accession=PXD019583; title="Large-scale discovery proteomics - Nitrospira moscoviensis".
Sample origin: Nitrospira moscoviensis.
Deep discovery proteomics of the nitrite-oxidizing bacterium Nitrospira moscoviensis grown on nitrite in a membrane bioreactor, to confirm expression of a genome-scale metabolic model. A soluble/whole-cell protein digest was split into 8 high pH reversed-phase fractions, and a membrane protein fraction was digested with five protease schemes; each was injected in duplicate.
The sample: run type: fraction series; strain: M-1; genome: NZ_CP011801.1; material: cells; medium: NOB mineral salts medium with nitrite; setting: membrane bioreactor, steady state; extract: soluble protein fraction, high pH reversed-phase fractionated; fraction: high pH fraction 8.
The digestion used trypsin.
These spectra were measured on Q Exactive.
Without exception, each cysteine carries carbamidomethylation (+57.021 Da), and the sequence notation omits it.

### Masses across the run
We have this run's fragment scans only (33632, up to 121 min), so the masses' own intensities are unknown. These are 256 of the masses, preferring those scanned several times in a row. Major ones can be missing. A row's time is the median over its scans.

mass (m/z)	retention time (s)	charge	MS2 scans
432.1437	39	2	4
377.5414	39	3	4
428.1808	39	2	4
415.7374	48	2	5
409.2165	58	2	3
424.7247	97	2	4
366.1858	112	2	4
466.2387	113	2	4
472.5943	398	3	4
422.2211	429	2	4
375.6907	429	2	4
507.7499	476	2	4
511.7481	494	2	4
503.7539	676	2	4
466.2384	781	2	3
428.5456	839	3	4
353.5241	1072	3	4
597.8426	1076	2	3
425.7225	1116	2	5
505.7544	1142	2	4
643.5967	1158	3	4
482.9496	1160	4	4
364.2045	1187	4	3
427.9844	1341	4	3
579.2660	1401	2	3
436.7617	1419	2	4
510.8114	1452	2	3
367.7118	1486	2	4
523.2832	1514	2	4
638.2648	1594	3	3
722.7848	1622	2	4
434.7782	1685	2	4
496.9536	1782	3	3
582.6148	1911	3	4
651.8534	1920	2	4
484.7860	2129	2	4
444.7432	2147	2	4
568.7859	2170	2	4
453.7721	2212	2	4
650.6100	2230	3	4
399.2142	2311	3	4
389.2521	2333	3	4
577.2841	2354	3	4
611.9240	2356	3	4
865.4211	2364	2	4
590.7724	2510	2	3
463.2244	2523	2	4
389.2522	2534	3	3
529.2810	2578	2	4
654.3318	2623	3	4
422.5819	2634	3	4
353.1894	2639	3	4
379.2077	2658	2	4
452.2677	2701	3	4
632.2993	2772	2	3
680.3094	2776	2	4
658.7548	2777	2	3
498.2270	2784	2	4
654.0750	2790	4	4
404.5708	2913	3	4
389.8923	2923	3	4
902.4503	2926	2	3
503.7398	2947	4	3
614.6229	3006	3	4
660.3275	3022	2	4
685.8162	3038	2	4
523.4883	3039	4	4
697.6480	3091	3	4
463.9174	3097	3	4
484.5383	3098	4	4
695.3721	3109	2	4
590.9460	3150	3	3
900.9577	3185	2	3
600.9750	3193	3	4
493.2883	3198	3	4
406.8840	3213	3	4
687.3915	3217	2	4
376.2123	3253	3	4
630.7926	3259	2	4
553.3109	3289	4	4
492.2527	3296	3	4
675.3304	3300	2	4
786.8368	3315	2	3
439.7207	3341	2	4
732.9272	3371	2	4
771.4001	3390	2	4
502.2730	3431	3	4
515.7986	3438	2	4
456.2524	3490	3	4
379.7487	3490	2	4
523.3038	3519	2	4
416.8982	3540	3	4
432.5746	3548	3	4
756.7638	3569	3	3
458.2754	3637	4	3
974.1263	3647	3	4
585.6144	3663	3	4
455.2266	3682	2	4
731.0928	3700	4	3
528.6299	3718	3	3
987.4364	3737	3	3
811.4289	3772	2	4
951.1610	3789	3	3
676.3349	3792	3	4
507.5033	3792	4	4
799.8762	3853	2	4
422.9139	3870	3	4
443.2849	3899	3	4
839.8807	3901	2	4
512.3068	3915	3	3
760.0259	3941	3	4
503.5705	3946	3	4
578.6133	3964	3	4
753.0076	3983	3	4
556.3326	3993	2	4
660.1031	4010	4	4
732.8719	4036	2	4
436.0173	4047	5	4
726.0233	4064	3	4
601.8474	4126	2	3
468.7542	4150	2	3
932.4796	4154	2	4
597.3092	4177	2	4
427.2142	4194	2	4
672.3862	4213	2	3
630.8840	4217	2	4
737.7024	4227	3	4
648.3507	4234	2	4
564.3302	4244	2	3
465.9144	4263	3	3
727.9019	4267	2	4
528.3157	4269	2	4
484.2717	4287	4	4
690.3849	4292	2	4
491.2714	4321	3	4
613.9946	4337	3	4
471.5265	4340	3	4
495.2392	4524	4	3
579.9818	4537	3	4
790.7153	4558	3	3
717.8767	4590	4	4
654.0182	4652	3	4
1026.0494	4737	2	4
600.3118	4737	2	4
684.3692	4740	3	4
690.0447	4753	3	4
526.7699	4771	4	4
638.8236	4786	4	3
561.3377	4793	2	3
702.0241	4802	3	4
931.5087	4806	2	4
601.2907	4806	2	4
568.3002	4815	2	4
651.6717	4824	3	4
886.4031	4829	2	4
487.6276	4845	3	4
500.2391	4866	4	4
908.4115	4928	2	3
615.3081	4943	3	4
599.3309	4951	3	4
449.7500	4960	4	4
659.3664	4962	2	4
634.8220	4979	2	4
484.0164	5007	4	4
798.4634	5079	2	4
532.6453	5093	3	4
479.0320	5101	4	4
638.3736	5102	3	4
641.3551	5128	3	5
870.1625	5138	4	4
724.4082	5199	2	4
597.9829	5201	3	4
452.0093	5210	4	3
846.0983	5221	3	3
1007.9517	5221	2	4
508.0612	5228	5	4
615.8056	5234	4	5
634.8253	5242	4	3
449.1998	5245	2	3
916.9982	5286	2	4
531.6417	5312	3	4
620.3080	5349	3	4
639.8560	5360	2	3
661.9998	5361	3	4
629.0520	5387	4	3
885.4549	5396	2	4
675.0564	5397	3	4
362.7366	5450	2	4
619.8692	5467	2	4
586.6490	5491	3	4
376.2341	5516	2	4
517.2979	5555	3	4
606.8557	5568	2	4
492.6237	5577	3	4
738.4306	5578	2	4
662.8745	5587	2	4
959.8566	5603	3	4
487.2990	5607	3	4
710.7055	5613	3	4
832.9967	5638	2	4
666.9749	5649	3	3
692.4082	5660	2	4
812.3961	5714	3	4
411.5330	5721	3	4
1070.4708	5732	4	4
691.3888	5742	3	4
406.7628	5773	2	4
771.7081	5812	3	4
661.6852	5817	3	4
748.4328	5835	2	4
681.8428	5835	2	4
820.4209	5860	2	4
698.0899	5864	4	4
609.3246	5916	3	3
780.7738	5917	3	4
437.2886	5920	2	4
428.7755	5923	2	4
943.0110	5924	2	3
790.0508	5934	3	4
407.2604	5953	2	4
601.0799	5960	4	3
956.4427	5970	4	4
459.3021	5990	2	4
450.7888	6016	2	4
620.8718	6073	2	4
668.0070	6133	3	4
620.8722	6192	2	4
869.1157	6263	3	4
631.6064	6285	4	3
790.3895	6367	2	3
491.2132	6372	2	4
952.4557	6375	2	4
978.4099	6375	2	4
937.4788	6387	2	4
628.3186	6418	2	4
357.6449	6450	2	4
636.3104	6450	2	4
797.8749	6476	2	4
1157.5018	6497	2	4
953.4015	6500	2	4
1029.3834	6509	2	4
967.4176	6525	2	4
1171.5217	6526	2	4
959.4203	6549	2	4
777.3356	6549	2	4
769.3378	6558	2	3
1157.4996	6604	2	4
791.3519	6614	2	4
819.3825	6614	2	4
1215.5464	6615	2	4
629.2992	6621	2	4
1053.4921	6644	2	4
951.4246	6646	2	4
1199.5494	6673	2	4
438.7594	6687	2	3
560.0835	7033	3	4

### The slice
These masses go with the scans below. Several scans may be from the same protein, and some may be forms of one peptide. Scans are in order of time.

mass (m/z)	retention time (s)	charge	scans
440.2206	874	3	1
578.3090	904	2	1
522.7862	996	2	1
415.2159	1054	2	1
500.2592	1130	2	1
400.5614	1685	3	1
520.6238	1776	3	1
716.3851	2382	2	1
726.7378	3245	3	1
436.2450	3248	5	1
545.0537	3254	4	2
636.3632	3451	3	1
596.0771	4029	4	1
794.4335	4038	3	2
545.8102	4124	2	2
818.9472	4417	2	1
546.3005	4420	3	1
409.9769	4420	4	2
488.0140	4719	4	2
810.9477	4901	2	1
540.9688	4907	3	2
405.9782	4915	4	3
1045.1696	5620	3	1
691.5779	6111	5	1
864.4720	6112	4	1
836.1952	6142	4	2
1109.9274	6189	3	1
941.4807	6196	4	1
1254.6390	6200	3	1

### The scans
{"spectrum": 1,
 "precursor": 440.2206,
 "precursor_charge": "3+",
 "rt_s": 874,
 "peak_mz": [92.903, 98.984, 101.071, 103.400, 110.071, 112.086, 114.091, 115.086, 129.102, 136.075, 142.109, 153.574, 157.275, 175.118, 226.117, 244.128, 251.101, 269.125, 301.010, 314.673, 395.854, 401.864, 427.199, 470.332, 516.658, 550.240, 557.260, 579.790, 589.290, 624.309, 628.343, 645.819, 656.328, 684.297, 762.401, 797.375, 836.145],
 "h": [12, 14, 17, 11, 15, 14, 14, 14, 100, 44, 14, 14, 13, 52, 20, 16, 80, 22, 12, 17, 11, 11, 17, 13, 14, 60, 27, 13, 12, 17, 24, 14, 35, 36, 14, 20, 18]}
Candidates, best first: {"AAEREVISCQR": 0.99}
Fragment assignments: {"y4": 550.240, "y1": 175.118, "b6": 656.328, "b5": 557.260, "a6": 628.343, "y10²⁺": 624.309, "imm(Q)": 101.071, "a3": 244.128, "y6": 762.401, "imm(R-NH3)": 112.086, "a2": 115.086, "y9-H2O²⁺": 579.790}

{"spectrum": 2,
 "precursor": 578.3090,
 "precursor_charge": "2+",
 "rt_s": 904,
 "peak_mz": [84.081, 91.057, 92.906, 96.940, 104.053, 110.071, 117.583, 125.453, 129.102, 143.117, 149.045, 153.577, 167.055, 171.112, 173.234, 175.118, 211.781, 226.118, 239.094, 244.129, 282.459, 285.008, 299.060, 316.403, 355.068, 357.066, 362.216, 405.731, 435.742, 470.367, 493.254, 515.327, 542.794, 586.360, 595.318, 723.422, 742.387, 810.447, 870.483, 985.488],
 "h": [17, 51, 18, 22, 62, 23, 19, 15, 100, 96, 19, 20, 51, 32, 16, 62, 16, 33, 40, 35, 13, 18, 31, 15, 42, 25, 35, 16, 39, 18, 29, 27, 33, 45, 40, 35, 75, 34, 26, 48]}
Candidates, best first: {"AVDKFEYKR": 0.99}
Fragment assignments: {"a2": 143.117, "y5": 742.387, "y1": 175.118, "y4": 595.318, "y6²⁺": 435.742, "y8²⁺": 542.794, "b2": 171.112, "y7²⁺": 493.254, "y6": 870.483, "imm(K-NH3)": 84.081}

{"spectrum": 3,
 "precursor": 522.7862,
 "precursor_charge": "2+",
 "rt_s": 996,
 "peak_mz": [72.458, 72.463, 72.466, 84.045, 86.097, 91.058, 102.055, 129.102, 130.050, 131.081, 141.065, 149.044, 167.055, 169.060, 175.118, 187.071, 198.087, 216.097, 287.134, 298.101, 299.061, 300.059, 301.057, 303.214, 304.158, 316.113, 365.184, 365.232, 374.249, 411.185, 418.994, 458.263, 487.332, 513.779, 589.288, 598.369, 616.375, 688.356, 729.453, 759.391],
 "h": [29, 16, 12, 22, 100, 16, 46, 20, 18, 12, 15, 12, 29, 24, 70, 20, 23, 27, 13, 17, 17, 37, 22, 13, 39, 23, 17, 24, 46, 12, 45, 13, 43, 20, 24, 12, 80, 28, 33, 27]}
Candidates, best first: {"EGEIEIAKR": 0.99}
Fragment assignments: {"imm(L/I)": 86.097, "y5": 616.375, "y1": 175.118, "y3": 374.249, "a1": 102.055, "y4": 487.332, "y6": 729.453, "b2-H2O": 169.060, "y6²⁺": 365.232, "b3": 316.113, "imm(E-H2O)": 84.045, "b2": 187.071, "p-H2O²⁺": 513.779, "b3-H2O": 298.101, "y2": 303.214, "y8²⁺": 458.263, "b4-H2O": 411.185, "y5-H2O": 598.369}

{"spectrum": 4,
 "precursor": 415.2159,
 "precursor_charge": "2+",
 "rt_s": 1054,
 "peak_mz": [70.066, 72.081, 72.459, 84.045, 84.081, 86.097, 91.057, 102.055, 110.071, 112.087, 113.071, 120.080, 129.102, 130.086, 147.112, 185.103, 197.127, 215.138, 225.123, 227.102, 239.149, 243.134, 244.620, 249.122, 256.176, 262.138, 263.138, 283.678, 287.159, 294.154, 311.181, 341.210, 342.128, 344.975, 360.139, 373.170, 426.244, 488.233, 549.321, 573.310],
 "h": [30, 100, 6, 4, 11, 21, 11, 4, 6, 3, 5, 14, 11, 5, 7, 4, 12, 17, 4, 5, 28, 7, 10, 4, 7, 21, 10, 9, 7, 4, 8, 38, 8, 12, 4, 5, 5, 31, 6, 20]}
Candidates, best first: {"ELVPEDK": 0.95}
Fragment assignments: {"imm(V)": 72.081, "y4": 488.233, "imm(P)": 70.066, "imm(L/I)": 86.097, "y2": 262.138, "a2": 215.138, "int VP": 197.127, "y1-H2O": 129.102, "imm(K-NH3)": 84.081, "y4²⁺": 244.620, "int PED": 342.128, "y1": 147.112, "b2": 243.134, "y3-H2O": 373.170, "int PE": 227.102, "y1-NH3": 130.086, "a1": 102.055, "y5²⁺": 294.154, "b2-H2O": 225.123, "imm(E-H2O)": 84.045}

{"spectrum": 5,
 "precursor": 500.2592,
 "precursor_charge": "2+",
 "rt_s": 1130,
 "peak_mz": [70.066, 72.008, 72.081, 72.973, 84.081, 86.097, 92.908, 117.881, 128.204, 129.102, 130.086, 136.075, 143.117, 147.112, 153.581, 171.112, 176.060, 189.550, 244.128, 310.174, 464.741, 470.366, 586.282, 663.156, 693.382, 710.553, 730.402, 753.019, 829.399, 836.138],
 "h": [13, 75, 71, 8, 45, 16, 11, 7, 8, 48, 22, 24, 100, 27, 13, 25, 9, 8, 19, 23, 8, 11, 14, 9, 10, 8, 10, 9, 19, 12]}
Relative to scan 2, the neutral mass is about 156.10 Da lighter. Shared peaks include scan 2's b2. Shifted by that mass, divided by the ion's charge: that scan's y5 to 586.282 (y4 here), y8²⁺ to 464.741 (y7²⁺ here).
Candidates, best first: {"AVDKFEYK": 0.99}
Fragment assignments: {"a2": 143.117, "imm(V)": 72.081, "y1-H2O": 129.102, "imm(K-NH3)": 84.081, "y1": 147.112, "b2": 171.112, "imm(Y)": 136.075, "y2": 310.174, "y1-NH3": 130.086, "int DK": 244.128, "y6": 829.399, "y4": 586.282, "y7²⁺": 464.741}

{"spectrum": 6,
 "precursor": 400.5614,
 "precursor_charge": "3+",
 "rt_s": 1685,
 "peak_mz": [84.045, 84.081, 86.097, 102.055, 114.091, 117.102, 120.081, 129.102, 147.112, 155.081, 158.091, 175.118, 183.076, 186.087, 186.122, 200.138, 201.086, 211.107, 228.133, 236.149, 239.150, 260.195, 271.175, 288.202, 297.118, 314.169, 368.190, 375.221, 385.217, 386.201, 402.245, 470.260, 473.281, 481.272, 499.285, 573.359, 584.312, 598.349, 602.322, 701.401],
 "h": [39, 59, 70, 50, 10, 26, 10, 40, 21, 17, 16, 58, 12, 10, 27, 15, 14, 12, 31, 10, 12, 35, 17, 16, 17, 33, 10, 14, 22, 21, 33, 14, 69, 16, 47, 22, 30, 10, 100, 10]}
Candidates, best first: {"GKAELVEANLR": 0.99}
Fragment assignments: {"y5": 602.322, "imm(L/I)": 86.097, "y4": 473.281, "imm(K-NH3)": 84.081, "y1": 175.118, "imm(E)": 102.055, "b5": 499.285, "imm(E-H2O)": 84.045, "y3": 402.245, "int AEL": 314.169, "int NL": 228.133, "y5-H2O": 584.312, "b2": 186.122, "y3-NH3": 385.217, "b4": 386.201, "y2-NH3": 271.175, "b5-H2O": 481.272, "y2": 288.202, "y1-NH3": 158.091, "int KA": 200.138, "int AE": 201.086, "int AE-H2O": 183.076, "b3-H2O": 239.150, "b6": 598.349, "int AN": 186.087, "b4-H2O": 368.190}

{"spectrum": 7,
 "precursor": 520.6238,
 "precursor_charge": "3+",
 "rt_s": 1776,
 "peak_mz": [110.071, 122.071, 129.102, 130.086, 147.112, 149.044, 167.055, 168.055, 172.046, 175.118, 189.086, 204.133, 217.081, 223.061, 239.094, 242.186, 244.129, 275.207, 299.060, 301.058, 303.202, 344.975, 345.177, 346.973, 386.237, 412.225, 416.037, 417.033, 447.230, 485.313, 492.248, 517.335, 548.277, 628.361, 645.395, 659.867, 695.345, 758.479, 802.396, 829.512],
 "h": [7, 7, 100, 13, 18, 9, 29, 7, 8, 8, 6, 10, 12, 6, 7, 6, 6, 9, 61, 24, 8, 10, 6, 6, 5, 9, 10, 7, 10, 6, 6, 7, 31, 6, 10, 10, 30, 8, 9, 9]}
Candidates, best first: {"KTGVSEEALQEIKK": 0.99}
Fragment assignments: {"y1-H2O": 129.102, "y1": 147.112, "y1-NH3": 130.086, "y5": 645.395, "y7": 829.512, "b8": 802.396, "y2": 275.207, "y6": 758.479, "y4": 517.335, "y5-NH3": 628.361, "b4": 386.237}

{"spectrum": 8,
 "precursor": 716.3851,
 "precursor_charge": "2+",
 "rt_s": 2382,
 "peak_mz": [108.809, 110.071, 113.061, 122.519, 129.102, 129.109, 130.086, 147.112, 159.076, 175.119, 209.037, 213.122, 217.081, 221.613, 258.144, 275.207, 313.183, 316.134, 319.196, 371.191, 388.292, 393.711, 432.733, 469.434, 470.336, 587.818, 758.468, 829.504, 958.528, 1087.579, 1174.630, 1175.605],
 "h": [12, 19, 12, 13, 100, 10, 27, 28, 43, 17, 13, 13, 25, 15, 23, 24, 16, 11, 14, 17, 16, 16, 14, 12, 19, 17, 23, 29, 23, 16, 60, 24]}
Relative to scan 7, this peptide measures about 128.09 Da lighter. The peaks in common include scan 7's y1, y2, y6 and y7. Moved by the same mass: scan 7's b4 to 258.144 (b3 here).
Candidates, best first: {"TGVSEEALQEIKK": 0.99}
Fragment assignments: {"y1-H2O": 129.102, "y10": 1174.630, "b2": 159.076, "y7": 829.504, "y1": 147.112, "y1-NH3": 130.086, "int SE": 217.081, "y2": 275.207, "y6": 758.468, "b3": 258.144, "y10²⁺": 587.818, "int LQE": 371.191, "y3": 388.292, "y9": 1087.579}

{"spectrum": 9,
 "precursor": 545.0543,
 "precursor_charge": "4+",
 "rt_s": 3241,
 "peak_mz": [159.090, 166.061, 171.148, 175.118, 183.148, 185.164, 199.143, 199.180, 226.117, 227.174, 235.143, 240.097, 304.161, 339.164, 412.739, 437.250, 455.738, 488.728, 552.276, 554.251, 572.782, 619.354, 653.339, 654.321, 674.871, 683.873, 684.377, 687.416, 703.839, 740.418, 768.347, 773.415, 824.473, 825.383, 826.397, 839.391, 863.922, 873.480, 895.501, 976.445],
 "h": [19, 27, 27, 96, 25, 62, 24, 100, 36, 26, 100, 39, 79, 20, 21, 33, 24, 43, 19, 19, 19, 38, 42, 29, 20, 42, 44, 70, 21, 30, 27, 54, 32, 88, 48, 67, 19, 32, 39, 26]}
Candidates, best first: {"QQVVDKIESVNLHGVLKDR": 0.90}
Fragment assignments: {"y1": 175.118, "y6": 687.416, "y12²⁺+i": 684.377, "y12²⁺": 683.873, "b2-NH3": 240.097, "y11²⁺": 619.354, "b4-H2O": 437.250, "y7": 824.473, "y13²⁺": 740.418, "y7²⁺": 412.739, "b3-NH3": 339.164, "y12-H2O²⁺": 674.871, "b5-H2O": 552.276}

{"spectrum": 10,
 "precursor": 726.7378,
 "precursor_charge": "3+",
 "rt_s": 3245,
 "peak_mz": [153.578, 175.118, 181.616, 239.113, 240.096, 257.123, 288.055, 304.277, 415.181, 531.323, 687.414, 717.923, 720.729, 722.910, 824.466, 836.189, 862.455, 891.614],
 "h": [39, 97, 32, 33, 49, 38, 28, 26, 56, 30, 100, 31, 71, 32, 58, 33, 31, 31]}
Candidates, best first: {"QQVVDKIESVNLHGVLKDR as its M+1 isotope": 0.90}
Fragment assignments: {"y6": 687.414, "y1": 175.118, "p-NH3³⁺": 720.729, "y7": 824.466, "b2-NH3": 240.096, "b2": 257.123, "b2-H2O": 239.113, "y4": 531.323}

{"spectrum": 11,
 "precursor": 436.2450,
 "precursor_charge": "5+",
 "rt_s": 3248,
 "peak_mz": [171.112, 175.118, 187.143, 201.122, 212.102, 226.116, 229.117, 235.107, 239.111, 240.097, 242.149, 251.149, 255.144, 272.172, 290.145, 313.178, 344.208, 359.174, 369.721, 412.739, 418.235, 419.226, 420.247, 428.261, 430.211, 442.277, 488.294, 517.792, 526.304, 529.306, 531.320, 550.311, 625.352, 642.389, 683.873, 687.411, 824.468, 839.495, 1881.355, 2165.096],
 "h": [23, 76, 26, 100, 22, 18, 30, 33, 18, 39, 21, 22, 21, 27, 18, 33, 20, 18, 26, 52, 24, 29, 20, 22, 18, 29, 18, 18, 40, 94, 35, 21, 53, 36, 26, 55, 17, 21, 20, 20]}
The same neutral mass as scan 9, at another charge and at about the same time. Shared peaks include scan 9's y1, y6, y7, y7²⁺ and y12²⁺.
Candidates, best first: {"QQVVDKIESVNLHGVLKDR": 0.90}
Fragment assignments: {"y1": 175.118, "y6": 687.411, "y7²⁺": 412.739, "y9²⁺": 526.304, "b2-NH3": 240.097, "y4": 531.320, "y12²⁺": 683.873, "y3": 418.235, "y6²⁺": 344.208, "y2": 290.145, "y9-NH3²⁺": 517.792, "b2-H2O": 239.111, "y7": 824.468}
Likely co-fragmented peptide: VAAMGVDFLTIHANRK (4+), giving b2 171.112, b3 242.149, b5 430.211, y4 488.294, y5 625.352

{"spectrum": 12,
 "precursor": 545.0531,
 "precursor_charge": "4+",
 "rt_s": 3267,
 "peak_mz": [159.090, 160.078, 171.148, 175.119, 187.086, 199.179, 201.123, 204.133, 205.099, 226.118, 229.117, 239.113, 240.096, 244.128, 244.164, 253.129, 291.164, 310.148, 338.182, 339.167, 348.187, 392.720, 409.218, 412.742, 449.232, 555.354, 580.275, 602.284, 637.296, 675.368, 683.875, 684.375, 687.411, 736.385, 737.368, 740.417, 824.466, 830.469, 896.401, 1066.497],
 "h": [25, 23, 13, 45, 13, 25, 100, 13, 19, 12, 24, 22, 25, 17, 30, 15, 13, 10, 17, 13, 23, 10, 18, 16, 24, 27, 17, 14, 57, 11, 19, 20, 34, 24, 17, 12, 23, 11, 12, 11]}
The same precursor as scan 9 and at about the same time. Recurring here: that scan's y1, y6, y7, y7²⁺, y12²⁺ and y13²⁺.
Candidates, best first: {"QQVVDKIESVNLHGVLKDR": 0.90}
Fragment assignments: {"y1": 175.119, "y6": 687.411, "b2-NH3": 240.096, "y7": 824.466, "b2-H2O": 239.113, "y12²⁺+i": 684.375, "y12²⁺": 683.875, "b3-H2O": 338.182, "y7²⁺": 412.742, "b3-NH3": 339.167, "y13²⁺": 740.417, "y12-NH3²⁺": 675.368}
Likely co-fragmented peptide: DLVTHAVCVGMTGSGK (3+), giving y2 204.133, b2 229.117, y3 291.164, y4 348.187, y5 449.232, y6 580.275, y7 637.296, y9 896.401, y11 1066.497

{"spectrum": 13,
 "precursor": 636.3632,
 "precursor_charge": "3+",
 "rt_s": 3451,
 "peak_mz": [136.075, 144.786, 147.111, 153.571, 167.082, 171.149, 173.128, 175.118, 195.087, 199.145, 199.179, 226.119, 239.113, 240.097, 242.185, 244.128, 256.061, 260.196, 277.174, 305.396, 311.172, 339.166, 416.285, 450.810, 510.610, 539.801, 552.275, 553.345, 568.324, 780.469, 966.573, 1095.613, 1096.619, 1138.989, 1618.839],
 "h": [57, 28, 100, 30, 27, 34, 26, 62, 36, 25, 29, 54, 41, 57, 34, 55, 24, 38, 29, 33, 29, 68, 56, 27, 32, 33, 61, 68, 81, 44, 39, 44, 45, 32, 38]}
Candidates, best first: {"QQVVDKIESVNLHGVLK as its M+1 isotope": 0.90}
Fragment assignments: {"y1": 147.111, "b3-NH3": 339.166, "y5": 553.345, "b5-H2O": 552.275, "b2-NH3": 240.097, "y4": 416.285, "int DK": 244.128, "y10+i": 1096.619, "y10": 1095.613, "y7": 780.469, "b2-H2O": 239.113, "y9": 966.573, "y2": 260.196, "int HG": 195.087, "y2-H2O": 242.185, "int VV-CO": 171.149, "y10-NH3²⁺": 539.801, "y5²⁺": 277.174, "int VV": 199.145}

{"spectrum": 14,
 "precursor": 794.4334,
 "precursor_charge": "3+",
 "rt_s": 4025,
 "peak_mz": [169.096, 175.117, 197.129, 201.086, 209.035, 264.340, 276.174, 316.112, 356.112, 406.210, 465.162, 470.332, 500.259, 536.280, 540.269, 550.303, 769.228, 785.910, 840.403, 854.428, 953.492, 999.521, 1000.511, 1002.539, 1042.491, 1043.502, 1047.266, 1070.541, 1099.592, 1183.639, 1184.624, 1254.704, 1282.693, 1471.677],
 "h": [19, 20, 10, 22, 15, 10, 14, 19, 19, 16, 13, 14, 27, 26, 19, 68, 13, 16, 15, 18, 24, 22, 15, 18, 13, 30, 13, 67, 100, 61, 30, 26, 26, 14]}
Candidates, best first: {"IRQLETEEALVPAEEIKDAVK": 0.90}
Fragment assignments: {"y10": 1099.592, "y10²⁺": 550.303, "b9": 1070.541, "b10": 1183.639, "b8²⁺": 500.259, "b11": 1282.693, "a11": 1254.704, "int EA": 201.086, "b8": 999.521, "int PA": 169.096, "y9": 1002.539, "int VP": 197.129}

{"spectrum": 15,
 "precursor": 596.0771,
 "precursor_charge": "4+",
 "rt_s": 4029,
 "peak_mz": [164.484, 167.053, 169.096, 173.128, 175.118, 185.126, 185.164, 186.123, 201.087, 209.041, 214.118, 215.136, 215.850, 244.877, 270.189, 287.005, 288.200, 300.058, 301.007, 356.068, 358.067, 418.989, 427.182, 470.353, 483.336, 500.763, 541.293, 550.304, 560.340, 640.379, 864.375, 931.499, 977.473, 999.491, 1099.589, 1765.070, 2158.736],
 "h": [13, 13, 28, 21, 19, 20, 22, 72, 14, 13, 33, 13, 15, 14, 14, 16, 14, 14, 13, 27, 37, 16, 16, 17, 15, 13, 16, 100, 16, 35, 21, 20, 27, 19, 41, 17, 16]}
Candidates, best first: {"IRQLETEEALVPAEEIKDAVK": 0.90}
Fragment assignments: {"y10²⁺": 550.304, "y10": 1099.589, "b5": 640.379, "y8": 931.499, "b8": 999.491, "y10-H2O²⁺": 541.293, "y5": 560.340, "b2": 270.189}

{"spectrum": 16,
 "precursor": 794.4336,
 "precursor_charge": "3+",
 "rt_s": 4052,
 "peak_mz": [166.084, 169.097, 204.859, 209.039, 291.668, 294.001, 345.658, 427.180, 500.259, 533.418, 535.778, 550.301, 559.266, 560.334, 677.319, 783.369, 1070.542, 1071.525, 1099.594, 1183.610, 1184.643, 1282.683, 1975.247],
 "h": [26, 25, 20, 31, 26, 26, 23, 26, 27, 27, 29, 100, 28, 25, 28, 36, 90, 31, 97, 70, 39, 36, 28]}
Same neutral mass as scan 15, in a different charge state and at about the same time. Shared peaks include that scan's y5, y10 and y10²⁺.
Candidates, best first: {"IRQLETEEALVPAEEIKDAVK": 0.90}
Fragment assignments: {"y10²⁺": 550.301, "y10": 1099.594, "b9": 1070.542, "b10": 1183.610, "b11": 1282.683, "b9²⁺": 535.778, "b8²⁺": 500.259, "int PAEE": 427.180, "int PA": 169.097, "y5": 560.334}

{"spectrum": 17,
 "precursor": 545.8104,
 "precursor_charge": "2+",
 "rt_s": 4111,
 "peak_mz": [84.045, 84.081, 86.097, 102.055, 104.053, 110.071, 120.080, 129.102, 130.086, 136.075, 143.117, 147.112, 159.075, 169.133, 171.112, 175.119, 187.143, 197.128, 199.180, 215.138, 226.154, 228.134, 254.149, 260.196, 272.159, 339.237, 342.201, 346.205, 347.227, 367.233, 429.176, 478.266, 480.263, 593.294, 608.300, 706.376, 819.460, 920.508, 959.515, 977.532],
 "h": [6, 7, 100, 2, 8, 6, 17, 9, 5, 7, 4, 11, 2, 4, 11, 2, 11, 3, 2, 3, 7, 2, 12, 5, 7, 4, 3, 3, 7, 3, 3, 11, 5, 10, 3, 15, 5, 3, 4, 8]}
Candidates, best first: {"IGTLLDMSLK": 0.99}
Fragment assignments: {"imm(L/I)": 86.097, "y6": 706.376, "b3-H2O": 254.149, "int TL-CO": 187.143, "y4": 478.266, "b2": 171.112, "y1": 147.112, "y5": 593.294, "y1-H2O": 129.102, "imm(M)": 104.053, "y9": 977.532, "y3": 347.227, "b3": 272.159, "imm(K-NH3)": 84.081, "y1-NH3": 130.086, "y9-H2O²⁺": 480.263, "y7": 819.460, "y2": 260.196, "a2": 143.117, "y9-H2O": 959.515, "y8": 920.508, "int TL": 215.138, "int LLD": 342.201, "b4-H2O": 367.233, "int TL-H2O": 197.128, "int GT": 159.075}

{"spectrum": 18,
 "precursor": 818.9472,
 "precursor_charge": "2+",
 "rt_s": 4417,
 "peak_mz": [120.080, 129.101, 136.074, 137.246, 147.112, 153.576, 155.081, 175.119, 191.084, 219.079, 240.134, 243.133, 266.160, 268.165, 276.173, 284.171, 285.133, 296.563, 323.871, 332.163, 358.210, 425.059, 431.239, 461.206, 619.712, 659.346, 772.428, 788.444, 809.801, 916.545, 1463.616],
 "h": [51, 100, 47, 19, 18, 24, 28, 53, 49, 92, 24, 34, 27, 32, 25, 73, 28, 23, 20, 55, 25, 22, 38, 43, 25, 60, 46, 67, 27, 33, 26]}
Candidates, best first: {"M(+15.99)ALELFKPFIFHK": 0.99}
Fragment assignments: {"y1-H2O": 129.101, "b2": 219.079, "y2": 284.171, "y6": 788.444, "b3": 332.163, "imm(F)": 120.080, "a2": 191.084, "b4": 461.206, "y3": 431.239, "int LE": 243.133, "y7": 916.545, "b3-CH4SO": 268.165, "b2-CH4SO": 155.081, "int FH": 285.133, "y2-H2O": 266.160, "int PFI": 358.210, "y1": 147.112}

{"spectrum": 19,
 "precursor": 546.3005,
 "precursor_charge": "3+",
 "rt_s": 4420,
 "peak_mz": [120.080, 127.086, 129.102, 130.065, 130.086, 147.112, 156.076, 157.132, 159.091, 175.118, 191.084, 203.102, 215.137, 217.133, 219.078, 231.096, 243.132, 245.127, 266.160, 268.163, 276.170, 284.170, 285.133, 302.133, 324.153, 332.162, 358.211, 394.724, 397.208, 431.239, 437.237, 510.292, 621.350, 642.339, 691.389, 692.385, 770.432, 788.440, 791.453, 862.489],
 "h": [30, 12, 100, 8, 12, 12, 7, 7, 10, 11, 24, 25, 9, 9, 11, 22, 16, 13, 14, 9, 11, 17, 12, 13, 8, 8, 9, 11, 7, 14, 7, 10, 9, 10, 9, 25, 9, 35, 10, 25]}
Same neutral mass as scan 18, at another charge and at about the same time. Shared peaks include that scan's b2, b3, y1, y2, y3 and y6.
Candidates, best first: {"M(+15.99)ALELFKPFIFHK": 0.99}
Fragment assignments: {"y1-H2O": 129.102, "y6": 788.440, "imm(F)": 120.080, "a2": 191.084, "y2": 284.170, "y2-H2O": 266.160, "y3": 431.239, "y1-NH3": 130.086, "y1": 147.112, "b2": 219.078, "y6²⁺": 394.724, "int PFIFH": 642.339, "b5-CH4SO": 510.292, "int PFI": 358.211, "b3-CH4SO": 268.163, "y5": 691.389, "b3": 332.162, "b4-CH4SO": 397.208}

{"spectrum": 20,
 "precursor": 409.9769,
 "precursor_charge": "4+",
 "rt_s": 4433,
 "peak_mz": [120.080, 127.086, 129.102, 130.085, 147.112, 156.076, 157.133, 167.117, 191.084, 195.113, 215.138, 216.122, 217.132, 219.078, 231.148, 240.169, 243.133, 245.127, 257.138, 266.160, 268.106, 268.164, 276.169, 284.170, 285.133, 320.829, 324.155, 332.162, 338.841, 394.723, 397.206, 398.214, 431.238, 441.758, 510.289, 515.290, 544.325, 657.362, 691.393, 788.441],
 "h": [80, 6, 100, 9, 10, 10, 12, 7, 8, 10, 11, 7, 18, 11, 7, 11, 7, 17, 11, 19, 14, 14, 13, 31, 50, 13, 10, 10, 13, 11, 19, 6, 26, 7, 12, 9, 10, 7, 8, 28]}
Same neutral mass as scan 19, at another charge and at about the same time. Shared peaks include that scan's b2, b3, y1, y2, y3, y5, y6 and y6²⁺.
Candidates, best first: {"M(+15.99)ALELFKPFIFHK": 0.99}
Fragment assignments: {"y1-H2O": 129.102, "imm(F)": 120.080, "y2": 284.170, "y6": 788.441, "y3": 431.238, "b4-CH4SO": 397.206, "y2-H2O": 266.160, "b3-CH4SO": 268.164, "b5-CH4SO": 510.289, "y6²⁺": 394.723, "b2": 219.078, "b3": 332.162, "y1": 147.112, "y4": 544.325, "y1-NH3": 130.085, "a2": 191.084, "y5": 691.393, "b6-CH4SO": 657.362, "y3²⁺": 216.122, "int IFH": 398.214}

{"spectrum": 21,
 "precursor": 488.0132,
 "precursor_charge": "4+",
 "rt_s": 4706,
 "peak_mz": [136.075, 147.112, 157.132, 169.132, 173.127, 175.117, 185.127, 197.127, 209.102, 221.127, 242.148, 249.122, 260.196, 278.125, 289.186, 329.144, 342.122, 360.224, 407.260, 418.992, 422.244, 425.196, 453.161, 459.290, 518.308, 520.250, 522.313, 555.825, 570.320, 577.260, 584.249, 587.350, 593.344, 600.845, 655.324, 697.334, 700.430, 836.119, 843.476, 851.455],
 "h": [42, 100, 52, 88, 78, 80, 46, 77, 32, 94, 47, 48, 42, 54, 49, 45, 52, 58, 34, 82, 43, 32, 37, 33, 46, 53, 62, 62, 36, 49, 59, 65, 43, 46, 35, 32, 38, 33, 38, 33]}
Candidates, best first: {"M(+15.99)GHIELAAPVAHIWFLK": 0.99}
Fragment assignments: {"y1": 147.112, "y9²⁺": 555.825, "b5": 584.249, "b3-CH4SO": 278.125, "b5-CH4SO": 520.250, "b3": 342.122, "int PVAHI": 518.308, "y4": 593.344, "y6²⁺": 422.244, "y2": 260.196, "y6": 843.476, "y3": 407.260, "b6": 697.334}

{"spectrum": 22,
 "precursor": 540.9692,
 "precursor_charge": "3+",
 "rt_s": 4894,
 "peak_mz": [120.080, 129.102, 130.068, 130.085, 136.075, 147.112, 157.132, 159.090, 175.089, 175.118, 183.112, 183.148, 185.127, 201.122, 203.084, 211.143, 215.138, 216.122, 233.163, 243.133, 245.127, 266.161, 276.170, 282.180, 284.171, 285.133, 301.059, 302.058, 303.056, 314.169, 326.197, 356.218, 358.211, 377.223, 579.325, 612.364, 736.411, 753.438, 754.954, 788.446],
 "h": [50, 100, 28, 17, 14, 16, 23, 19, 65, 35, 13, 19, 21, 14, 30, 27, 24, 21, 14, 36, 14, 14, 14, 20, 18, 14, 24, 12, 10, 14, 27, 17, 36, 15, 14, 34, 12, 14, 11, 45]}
Against scan 20, this peptide measures about 15.99 Da lighter. Recurring here: scan 20's y1, y2, y3²⁺ and y6. Moved by the same mass: that scan's b2 to 203.084.
Candidates, best first: {"MALELFKPFIFHK": 0.90}
Fragment assignments: {"y1-H2O": 129.102, "a2": 175.089, "imm(F)": 120.080, "y6": 788.446, "int PFI": 358.211, "b2": 203.084, "y3²⁺": 216.122, "y2": 284.171, "y1-NH3": 130.085, "int LEL": 356.218, "y1": 147.112, "y2-H2O": 266.161, "int ALE": 314.169, "y12-H2O²⁺": 736.411}

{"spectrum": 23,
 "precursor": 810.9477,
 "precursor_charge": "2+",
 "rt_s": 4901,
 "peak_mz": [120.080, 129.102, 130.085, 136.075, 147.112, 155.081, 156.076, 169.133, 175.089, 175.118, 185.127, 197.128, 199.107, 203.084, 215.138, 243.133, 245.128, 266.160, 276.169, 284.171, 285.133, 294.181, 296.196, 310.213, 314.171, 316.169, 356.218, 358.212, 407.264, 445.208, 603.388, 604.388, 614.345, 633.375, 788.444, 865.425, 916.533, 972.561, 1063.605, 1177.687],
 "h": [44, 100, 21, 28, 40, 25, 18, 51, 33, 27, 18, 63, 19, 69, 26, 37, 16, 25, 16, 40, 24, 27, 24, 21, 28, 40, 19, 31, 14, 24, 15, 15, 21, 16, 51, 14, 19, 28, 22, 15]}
Same neutral mass as scan 22, at another charge and at about the same time. Recurring here: that scan's b2, y1, y2 and y6.
Candidates, best first: {"MALELFKPFIFHK": 0.99}
Fragment assignments: {"y1-H2O": 129.102, "b2": 203.084, "y6": 788.444, "imm(F)": 120.080, "y1": 147.112, "b3": 316.169, "y2": 284.171, "a2": 175.089, "int PFI": 358.212, "int ALE": 314.171, "y2-H2O": 266.160, "b4": 445.208, "y8": 1063.605, "y1-NH3": 130.085, "y7": 916.533, "int LEL": 356.218}

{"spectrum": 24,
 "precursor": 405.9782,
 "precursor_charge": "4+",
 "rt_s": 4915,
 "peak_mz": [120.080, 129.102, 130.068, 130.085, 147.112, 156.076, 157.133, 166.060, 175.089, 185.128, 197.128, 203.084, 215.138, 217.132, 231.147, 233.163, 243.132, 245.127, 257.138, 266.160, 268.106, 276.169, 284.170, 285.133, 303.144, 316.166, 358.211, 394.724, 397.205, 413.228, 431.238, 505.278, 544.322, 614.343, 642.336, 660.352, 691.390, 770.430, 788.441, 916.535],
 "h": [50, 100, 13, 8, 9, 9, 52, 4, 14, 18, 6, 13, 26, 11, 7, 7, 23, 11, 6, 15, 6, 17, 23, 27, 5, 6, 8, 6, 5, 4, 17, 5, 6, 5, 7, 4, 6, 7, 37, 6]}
The same neutral mass as scan 22, at another charge and at about the same time. Recurring here: that scan's b2, y1, y2 and y6.
Candidates, best first: {"MALELFKPFIFHK": 0.99}
Fragment assignments: {"y1-H2O": 129.102, "imm(F)": 120.080, "y6": 788.441, "y2": 284.170, "y3": 431.238, "y2-H2O": 266.160, "a2": 175.089, "b2": 203.084, "y1": 147.112, "int PFI": 358.211, "y1-NH3": 130.085, "int PFIFH": 642.336, "b3": 316.166, "y6²⁺": 394.724, "y5": 691.390, "y7": 916.535, "y4": 544.322, "int PFIF": 505.278, "y3-H2O": 413.228}

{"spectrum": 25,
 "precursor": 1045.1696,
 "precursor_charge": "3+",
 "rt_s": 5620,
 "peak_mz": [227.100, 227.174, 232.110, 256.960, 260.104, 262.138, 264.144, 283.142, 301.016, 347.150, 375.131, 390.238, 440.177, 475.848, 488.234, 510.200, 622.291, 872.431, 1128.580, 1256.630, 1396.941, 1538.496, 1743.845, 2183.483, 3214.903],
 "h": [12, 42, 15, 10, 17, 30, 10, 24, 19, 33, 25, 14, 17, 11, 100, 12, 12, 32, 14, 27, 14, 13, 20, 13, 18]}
Candidates, best first: {"ILYFESYVCVDPGSTDLSEKELVPEDK as its M+1 isotope": 0.60, "anything else": 0.40}
Fragment assignments: {"y4": 488.234, "b2": 227.174, "y16²⁺": 872.431, "y2": 262.138, "int CVD": 375.131, "y16": 1743.845, "int VC": 260.104, "int YFE": 440.177, "int VC-CO": 232.110, "b3": 390.238, "int PE": 227.100, "int SYVC": 510.200}

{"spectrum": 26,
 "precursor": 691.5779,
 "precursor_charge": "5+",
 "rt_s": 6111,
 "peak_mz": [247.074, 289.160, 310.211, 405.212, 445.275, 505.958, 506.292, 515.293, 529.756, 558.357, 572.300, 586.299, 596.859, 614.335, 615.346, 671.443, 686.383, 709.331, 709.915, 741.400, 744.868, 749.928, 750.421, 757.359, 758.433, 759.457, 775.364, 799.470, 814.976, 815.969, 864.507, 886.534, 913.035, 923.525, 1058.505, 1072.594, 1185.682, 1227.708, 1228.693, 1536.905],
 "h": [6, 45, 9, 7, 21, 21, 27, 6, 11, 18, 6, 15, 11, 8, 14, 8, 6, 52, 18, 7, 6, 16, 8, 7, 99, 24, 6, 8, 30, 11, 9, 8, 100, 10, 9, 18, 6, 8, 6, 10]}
Candidates, best first: {"KSGNKPEWMIMDVIPVLPPELRPLVPLDGGR": 0.90}
Fragment assignments: {"y17²⁺": 913.035, "y14²⁺": 758.433, "b12²⁺": 709.331, "y3": 289.160, "y15²⁺": 814.976, "y14³⁺+i": 506.292, "y14³⁺": 505.958, "b10²⁺": 586.299, "y11²⁺": 596.859, "b9²⁺": 529.756, "y9": 923.525, "b9": 1058.505, "y16²⁺": 864.507, "int VIP": 310.211, "b5": 515.293, "int MD": 247.074}

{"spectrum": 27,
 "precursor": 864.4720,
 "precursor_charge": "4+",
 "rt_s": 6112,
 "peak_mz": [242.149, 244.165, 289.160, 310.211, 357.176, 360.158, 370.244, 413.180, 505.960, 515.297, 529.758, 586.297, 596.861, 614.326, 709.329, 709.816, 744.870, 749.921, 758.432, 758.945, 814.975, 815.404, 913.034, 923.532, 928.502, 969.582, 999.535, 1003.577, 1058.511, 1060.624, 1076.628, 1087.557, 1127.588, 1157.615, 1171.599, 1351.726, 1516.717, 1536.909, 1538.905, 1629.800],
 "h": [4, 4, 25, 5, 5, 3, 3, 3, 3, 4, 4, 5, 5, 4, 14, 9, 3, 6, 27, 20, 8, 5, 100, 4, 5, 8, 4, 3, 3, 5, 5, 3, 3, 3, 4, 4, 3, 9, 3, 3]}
Candidates, best first: {"KSGNKPEWMIMDVIPVLPPELRPLVPLDGGR as its M+1 isotope": 0.90}
Fragment assignments: {"y17²⁺": 913.034, "y14²⁺": 758.432, "y3": 289.160, "b12²⁺": 709.329, "y15²⁺": 814.975, "y18²⁺": 969.582, "y14-NH3²⁺": 749.921, "y11²⁺": 596.861, "int VIP": 310.211, "b10²⁺": 586.297, "y20²⁺": 1076.628, "b14²⁺": 815.404, "b5": 515.297, "y9": 923.532, "y6": 614.326, "b10": 1171.599, "b9²⁺": 529.758, "b14": 1629.800, "b9": 1058.511, "y14³⁺": 505.960, "int PEW": 413.180, "int IMD": 360.158, "b13": 1516.717}

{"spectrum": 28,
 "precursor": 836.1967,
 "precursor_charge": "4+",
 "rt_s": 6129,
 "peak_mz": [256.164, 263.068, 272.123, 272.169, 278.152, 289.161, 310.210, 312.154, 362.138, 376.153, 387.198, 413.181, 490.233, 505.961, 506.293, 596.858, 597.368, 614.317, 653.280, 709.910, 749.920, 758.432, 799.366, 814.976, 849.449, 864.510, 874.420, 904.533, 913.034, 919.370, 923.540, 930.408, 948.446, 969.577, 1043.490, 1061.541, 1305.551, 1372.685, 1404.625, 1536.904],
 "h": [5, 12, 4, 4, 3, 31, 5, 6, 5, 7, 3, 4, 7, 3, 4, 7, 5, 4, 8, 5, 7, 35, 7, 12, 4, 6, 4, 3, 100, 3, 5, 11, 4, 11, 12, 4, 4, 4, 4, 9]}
Relative to scan 26, the neutral mass is about 112.10 Da lighter. Recurring here: that scan's y3, y9, y11²⁺, y14²⁺, y14³⁺, y15²⁺, y16²⁺ and y17²⁺. Moved by the same mass, divided by the ion's charge: that scan's b12²⁺ to 653.280 (b11²⁺ here).
Candidates, best first: {"SGNKPEWMIM(+15.99)DVIPVLPPELRPLVPLDGGR": 0.99}
Fragment assignments: {"y17²⁺": 913.034, "y14²⁺": 758.432, "y3": 289.161, "int M(+15.99)D": 263.068, "b9": 1043.490, "y15²⁺": 814.976, "b8": 930.408, "y18²⁺": 969.577, "b11²⁺": 653.280, "int IM(+15.99)D": 376.153, "b7": 799.366, "y14-NH3²⁺": 749.920, "y11²⁺": 596.858, "y16²⁺": 864.510, "y13²⁺": 709.910, "y9": 923.540, "int VIP": 310.210, "int M(+15.99)DV": 362.138, "b11": 1305.551, "b12": 1404.625, "y14³⁺+i": 506.293, "int PEW": 413.181, "y6": 614.317, "y17-NH3²⁺": 904.533, "y14³⁺": 505.961, "b4": 387.198}

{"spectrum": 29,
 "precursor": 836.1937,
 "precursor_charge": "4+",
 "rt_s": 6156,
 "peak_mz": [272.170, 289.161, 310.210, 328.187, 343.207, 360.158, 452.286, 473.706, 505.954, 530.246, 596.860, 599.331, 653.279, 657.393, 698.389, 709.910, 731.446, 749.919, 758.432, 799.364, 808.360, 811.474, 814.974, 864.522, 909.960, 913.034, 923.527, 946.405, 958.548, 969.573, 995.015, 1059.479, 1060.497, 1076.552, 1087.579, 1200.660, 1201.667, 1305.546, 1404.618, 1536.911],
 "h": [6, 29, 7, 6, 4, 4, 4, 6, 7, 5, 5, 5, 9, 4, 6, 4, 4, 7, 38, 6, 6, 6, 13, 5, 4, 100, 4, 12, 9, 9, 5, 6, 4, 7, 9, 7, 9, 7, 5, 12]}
The same precursor as scan 28 and at about the same time. A modification may sit on another residue here, which would move the fragments between the two sites. Recurring here: scan 28's y9, y11²⁺, y13²⁺, y14²⁺, y14³⁺, y15²⁺, y17²⁺ and y18²⁺.
Candidates, best first: {"SGNKPEWM(+15.99)IMDVIPVLPPELRPLVPLDGGR": 0.90}
Fragment assignments: {"y17²⁺": 913.034, "y14²⁺": 758.432, "y3": 289.161, "y15²⁺": 814.974, "b8": 946.405, "y18²⁺": 969.573, "b11²⁺": 653.279, "b11": 1305.546, "y14-NH3²⁺": 749.919, "int VIP": 310.210, "y14³⁺": 505.954, "int DVI": 328.187, "b8²⁺": 473.706, "b7": 799.364, "b9": 1059.479, "b12": 1404.618, "b9²⁺": 530.246, "y11²⁺": 596.860, "y9": 923.527, "y13²⁺": 709.910, "int IMD": 360.158}

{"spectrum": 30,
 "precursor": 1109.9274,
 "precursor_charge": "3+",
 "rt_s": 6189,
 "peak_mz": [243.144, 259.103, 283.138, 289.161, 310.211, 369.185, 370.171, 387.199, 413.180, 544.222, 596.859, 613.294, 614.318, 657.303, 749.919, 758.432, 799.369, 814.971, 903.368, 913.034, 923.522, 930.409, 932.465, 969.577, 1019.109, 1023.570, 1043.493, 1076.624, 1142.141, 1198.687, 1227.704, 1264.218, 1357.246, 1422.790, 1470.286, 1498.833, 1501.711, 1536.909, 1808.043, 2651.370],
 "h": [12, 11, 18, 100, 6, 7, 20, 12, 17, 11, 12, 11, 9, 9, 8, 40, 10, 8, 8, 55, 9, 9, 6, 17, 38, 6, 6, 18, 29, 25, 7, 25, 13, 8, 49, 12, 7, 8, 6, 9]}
Candidates, best first: {"SGNKPEWMIMDVIPVLPPELRPLVPLDGGR as its M+2 isotope": 0.99}
Fragment assignments: {"y3": 289.161, "y17²⁺": 913.034, "y26²⁺": 1470.286, "y14²⁺": 758.432, "y19²⁺": 1019.109, "y21²⁺": 1142.141, "y22²⁺": 1198.687, "b4-NH3": 370.171, "y20²⁺": 1076.624, "y18²⁺": 969.577, "int PEW": 413.180, "y24²⁺": 1357.246, "int NK": 243.144, "y11²⁺": 596.859, "b4": 387.199, "y14-NH3": 1498.833, "b6": 613.294, "int PEWM": 544.222, "b3": 259.103, "b7": 799.369, "y9": 923.522, "int PEWMI": 657.303, "b8": 930.409, "y6": 614.318, "y14-NH3²⁺": 749.919, "y15²⁺": 814.971, "b13": 1501.711, "b4-H2O": 369.185, "b9": 1043.493, "y17-NH3": 1808.043, "int VIP": 310.211}

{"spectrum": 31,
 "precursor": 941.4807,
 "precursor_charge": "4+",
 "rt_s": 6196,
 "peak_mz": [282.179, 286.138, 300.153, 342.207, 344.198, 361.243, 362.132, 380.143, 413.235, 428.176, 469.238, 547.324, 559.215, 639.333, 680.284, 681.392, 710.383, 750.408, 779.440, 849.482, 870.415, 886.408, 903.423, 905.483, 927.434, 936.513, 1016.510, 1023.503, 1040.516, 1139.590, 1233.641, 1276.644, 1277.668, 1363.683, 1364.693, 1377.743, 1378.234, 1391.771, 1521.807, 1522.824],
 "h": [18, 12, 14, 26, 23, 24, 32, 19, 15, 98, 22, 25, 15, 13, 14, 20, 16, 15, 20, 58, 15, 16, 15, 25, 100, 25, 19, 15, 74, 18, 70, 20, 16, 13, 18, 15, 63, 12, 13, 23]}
Candidates, best first: {"VLMMSINNILSPAN(+0.98)GKPIAVPSQDMVLGCYWLTK as its M+1 isotope": 0.80, "VLMMSINNILSPANGKPIAVPSQ(+0.98)DMVLGCYWLTK as its M+1 isotope": 0.05, "anything else": 0.15}
Fragment assignments (best match): {"y7": 927.434, "int PSQD": 428.176, "y8": 1040.516, "y4": 547.324, "y3": 361.243, "b3": 344.198, "int PAN(+0.98)GK": 469.238, "b9": 1016.510, "y25-H2O²⁺": 1364.693, "y9": 1139.590, "int PIA": 282.179, "b8-NH3": 886.408, "y5": 710.383, "int PSQDM": 559.215, "y8-NH3": 1023.503, "y6": 870.415}

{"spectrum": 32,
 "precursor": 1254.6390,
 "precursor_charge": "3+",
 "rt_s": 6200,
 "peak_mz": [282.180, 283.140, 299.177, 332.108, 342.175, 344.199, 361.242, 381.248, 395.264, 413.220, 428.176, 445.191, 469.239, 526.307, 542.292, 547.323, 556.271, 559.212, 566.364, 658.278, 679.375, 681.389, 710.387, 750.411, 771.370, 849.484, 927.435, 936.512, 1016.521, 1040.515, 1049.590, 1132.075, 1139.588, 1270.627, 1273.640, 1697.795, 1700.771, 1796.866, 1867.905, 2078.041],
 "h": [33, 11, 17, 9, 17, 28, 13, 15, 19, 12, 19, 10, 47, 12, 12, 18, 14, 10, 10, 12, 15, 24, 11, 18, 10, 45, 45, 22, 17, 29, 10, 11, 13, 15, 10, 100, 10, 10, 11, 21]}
Candidates, best first: {"VLMMSINNILSPAN(+0.98)GKPIAVPSQDMVLGCYWLTK": 0.90}
Fragment assignments: {"y14": 1697.795, "int PAN(+0.98)GK": 469.239, "y7": 927.435, "int PIA": 282.180, "y8": 1040.515, "b3": 344.199, "y18": 2078.041, "int PSQD": 428.176, "y4": 547.323, "int INN": 342.175, "b9": 1016.521, "y10": 1270.627, "int PIAV": 381.248, "y9": 1139.588, "y3": 361.242, "y5": 710.387, "y20²⁺": 1132.075, "y16": 1867.905, "y23²⁺": 1273.640, "y15": 1796.866}

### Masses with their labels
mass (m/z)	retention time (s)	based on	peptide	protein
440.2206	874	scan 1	AAEREVISCQR	rpoD
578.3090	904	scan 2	AVDKFEYKR	rpoD
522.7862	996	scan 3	EGEIEIAKR	rpoD
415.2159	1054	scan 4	ELVPEDK	rpoC
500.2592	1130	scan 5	AVDKFEYK	rpoD
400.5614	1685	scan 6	GKAELVEANLR	rpoD
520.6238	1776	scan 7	KTGVSEEALQEIKK	rpoD
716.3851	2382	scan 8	TGVSEEALQEIKK	rpoD
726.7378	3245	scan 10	QQVVDKIESVNLHGVLKDR as its M+1 isotope	rpoD
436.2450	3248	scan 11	QQVVDKIESVNLHGVLKDR	rpoD
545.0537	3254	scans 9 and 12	QQVVDKIESVNLHGVLKDR	rpoD
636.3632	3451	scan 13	QQVVDKIESVNLHGVLK as its M+1 isotope	rpoD
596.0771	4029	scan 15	IRQLETEEALVPAEEIKDAVK	rpoD
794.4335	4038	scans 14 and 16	IRQLETEEALVPAEEIKDAVK	rpoD
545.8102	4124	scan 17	IGTLLDMSLK	rpoC
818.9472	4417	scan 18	M(+15.99)ALELFKPFIFHK	rpoC
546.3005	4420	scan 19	M(+15.99)ALELFKPFIFHK	rpoC
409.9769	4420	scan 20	M(+15.99)ALELFKPFIFHK	rpoC
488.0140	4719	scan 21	M(+15.99)GHIELAAPVAHIWFLK	rpoC
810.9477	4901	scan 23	MALELFKPFIFHK	rpoC
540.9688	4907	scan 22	MALELFKPFIFHK	rpoC
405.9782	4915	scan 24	MALELFKPFIFHK	rpoC
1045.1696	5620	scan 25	ILYFESYVCVDPGSTDLSEKELVPEDK as its M+1 isotope (uncertain)	rpoC, if the peptide is right
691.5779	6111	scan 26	KSGNKPEWMIMDVIPVLPPELRPLVPLDGGR	rpoC
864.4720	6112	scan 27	KSGNKPEWMIMDVIPVLPPELRPLVPLDGGR as its M+1 isotope	rpoC
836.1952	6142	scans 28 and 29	SGNKPEWMIM(+15.99)DVIPVLPPELRPLVPLDGGR	rpoC
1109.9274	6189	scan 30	SGNKPEWMIMDVIPVLPPELRPLVPLDGGR as its M+2 isotope	rpoC
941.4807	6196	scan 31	VLMMSINNILSPAN(+0.98)GKPIAVPSQDMVLGCYWLTK as its M+1 isotope (uncertain)	rpoC
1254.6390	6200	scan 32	VLMMSINNILSPAN(+0.98)GKPIAVPSQDMVLGCYWLTK	rpoC

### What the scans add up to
- Scans 1, 2, 3, 5, 6, 7, 8, 9, 10, 11, 12, 13, 14, 15 and 16: 10 peptides of RNA polymerase sigma factor SigA (rpoD, A0A0K2G9K6). These scans cover residues 123-131, 241-259, 273-283, 312-325, 334-354, 366-376 and 406-414 of its 605 residues.
- Scans 4, 17, 18, 19, 20, 21, 22, 23, 24, 26, 27, 28, 29, 30, 31 and 32: 7 peptides of DNA-directed RNA polymerase subunit beta' (rpoC, A0A0K2G9J9). These scans cover residues 102-118, 124-133, 158-164, 230-260, 373-385 and 483-516 of its 1395 residues. Scan 25 may belong here too.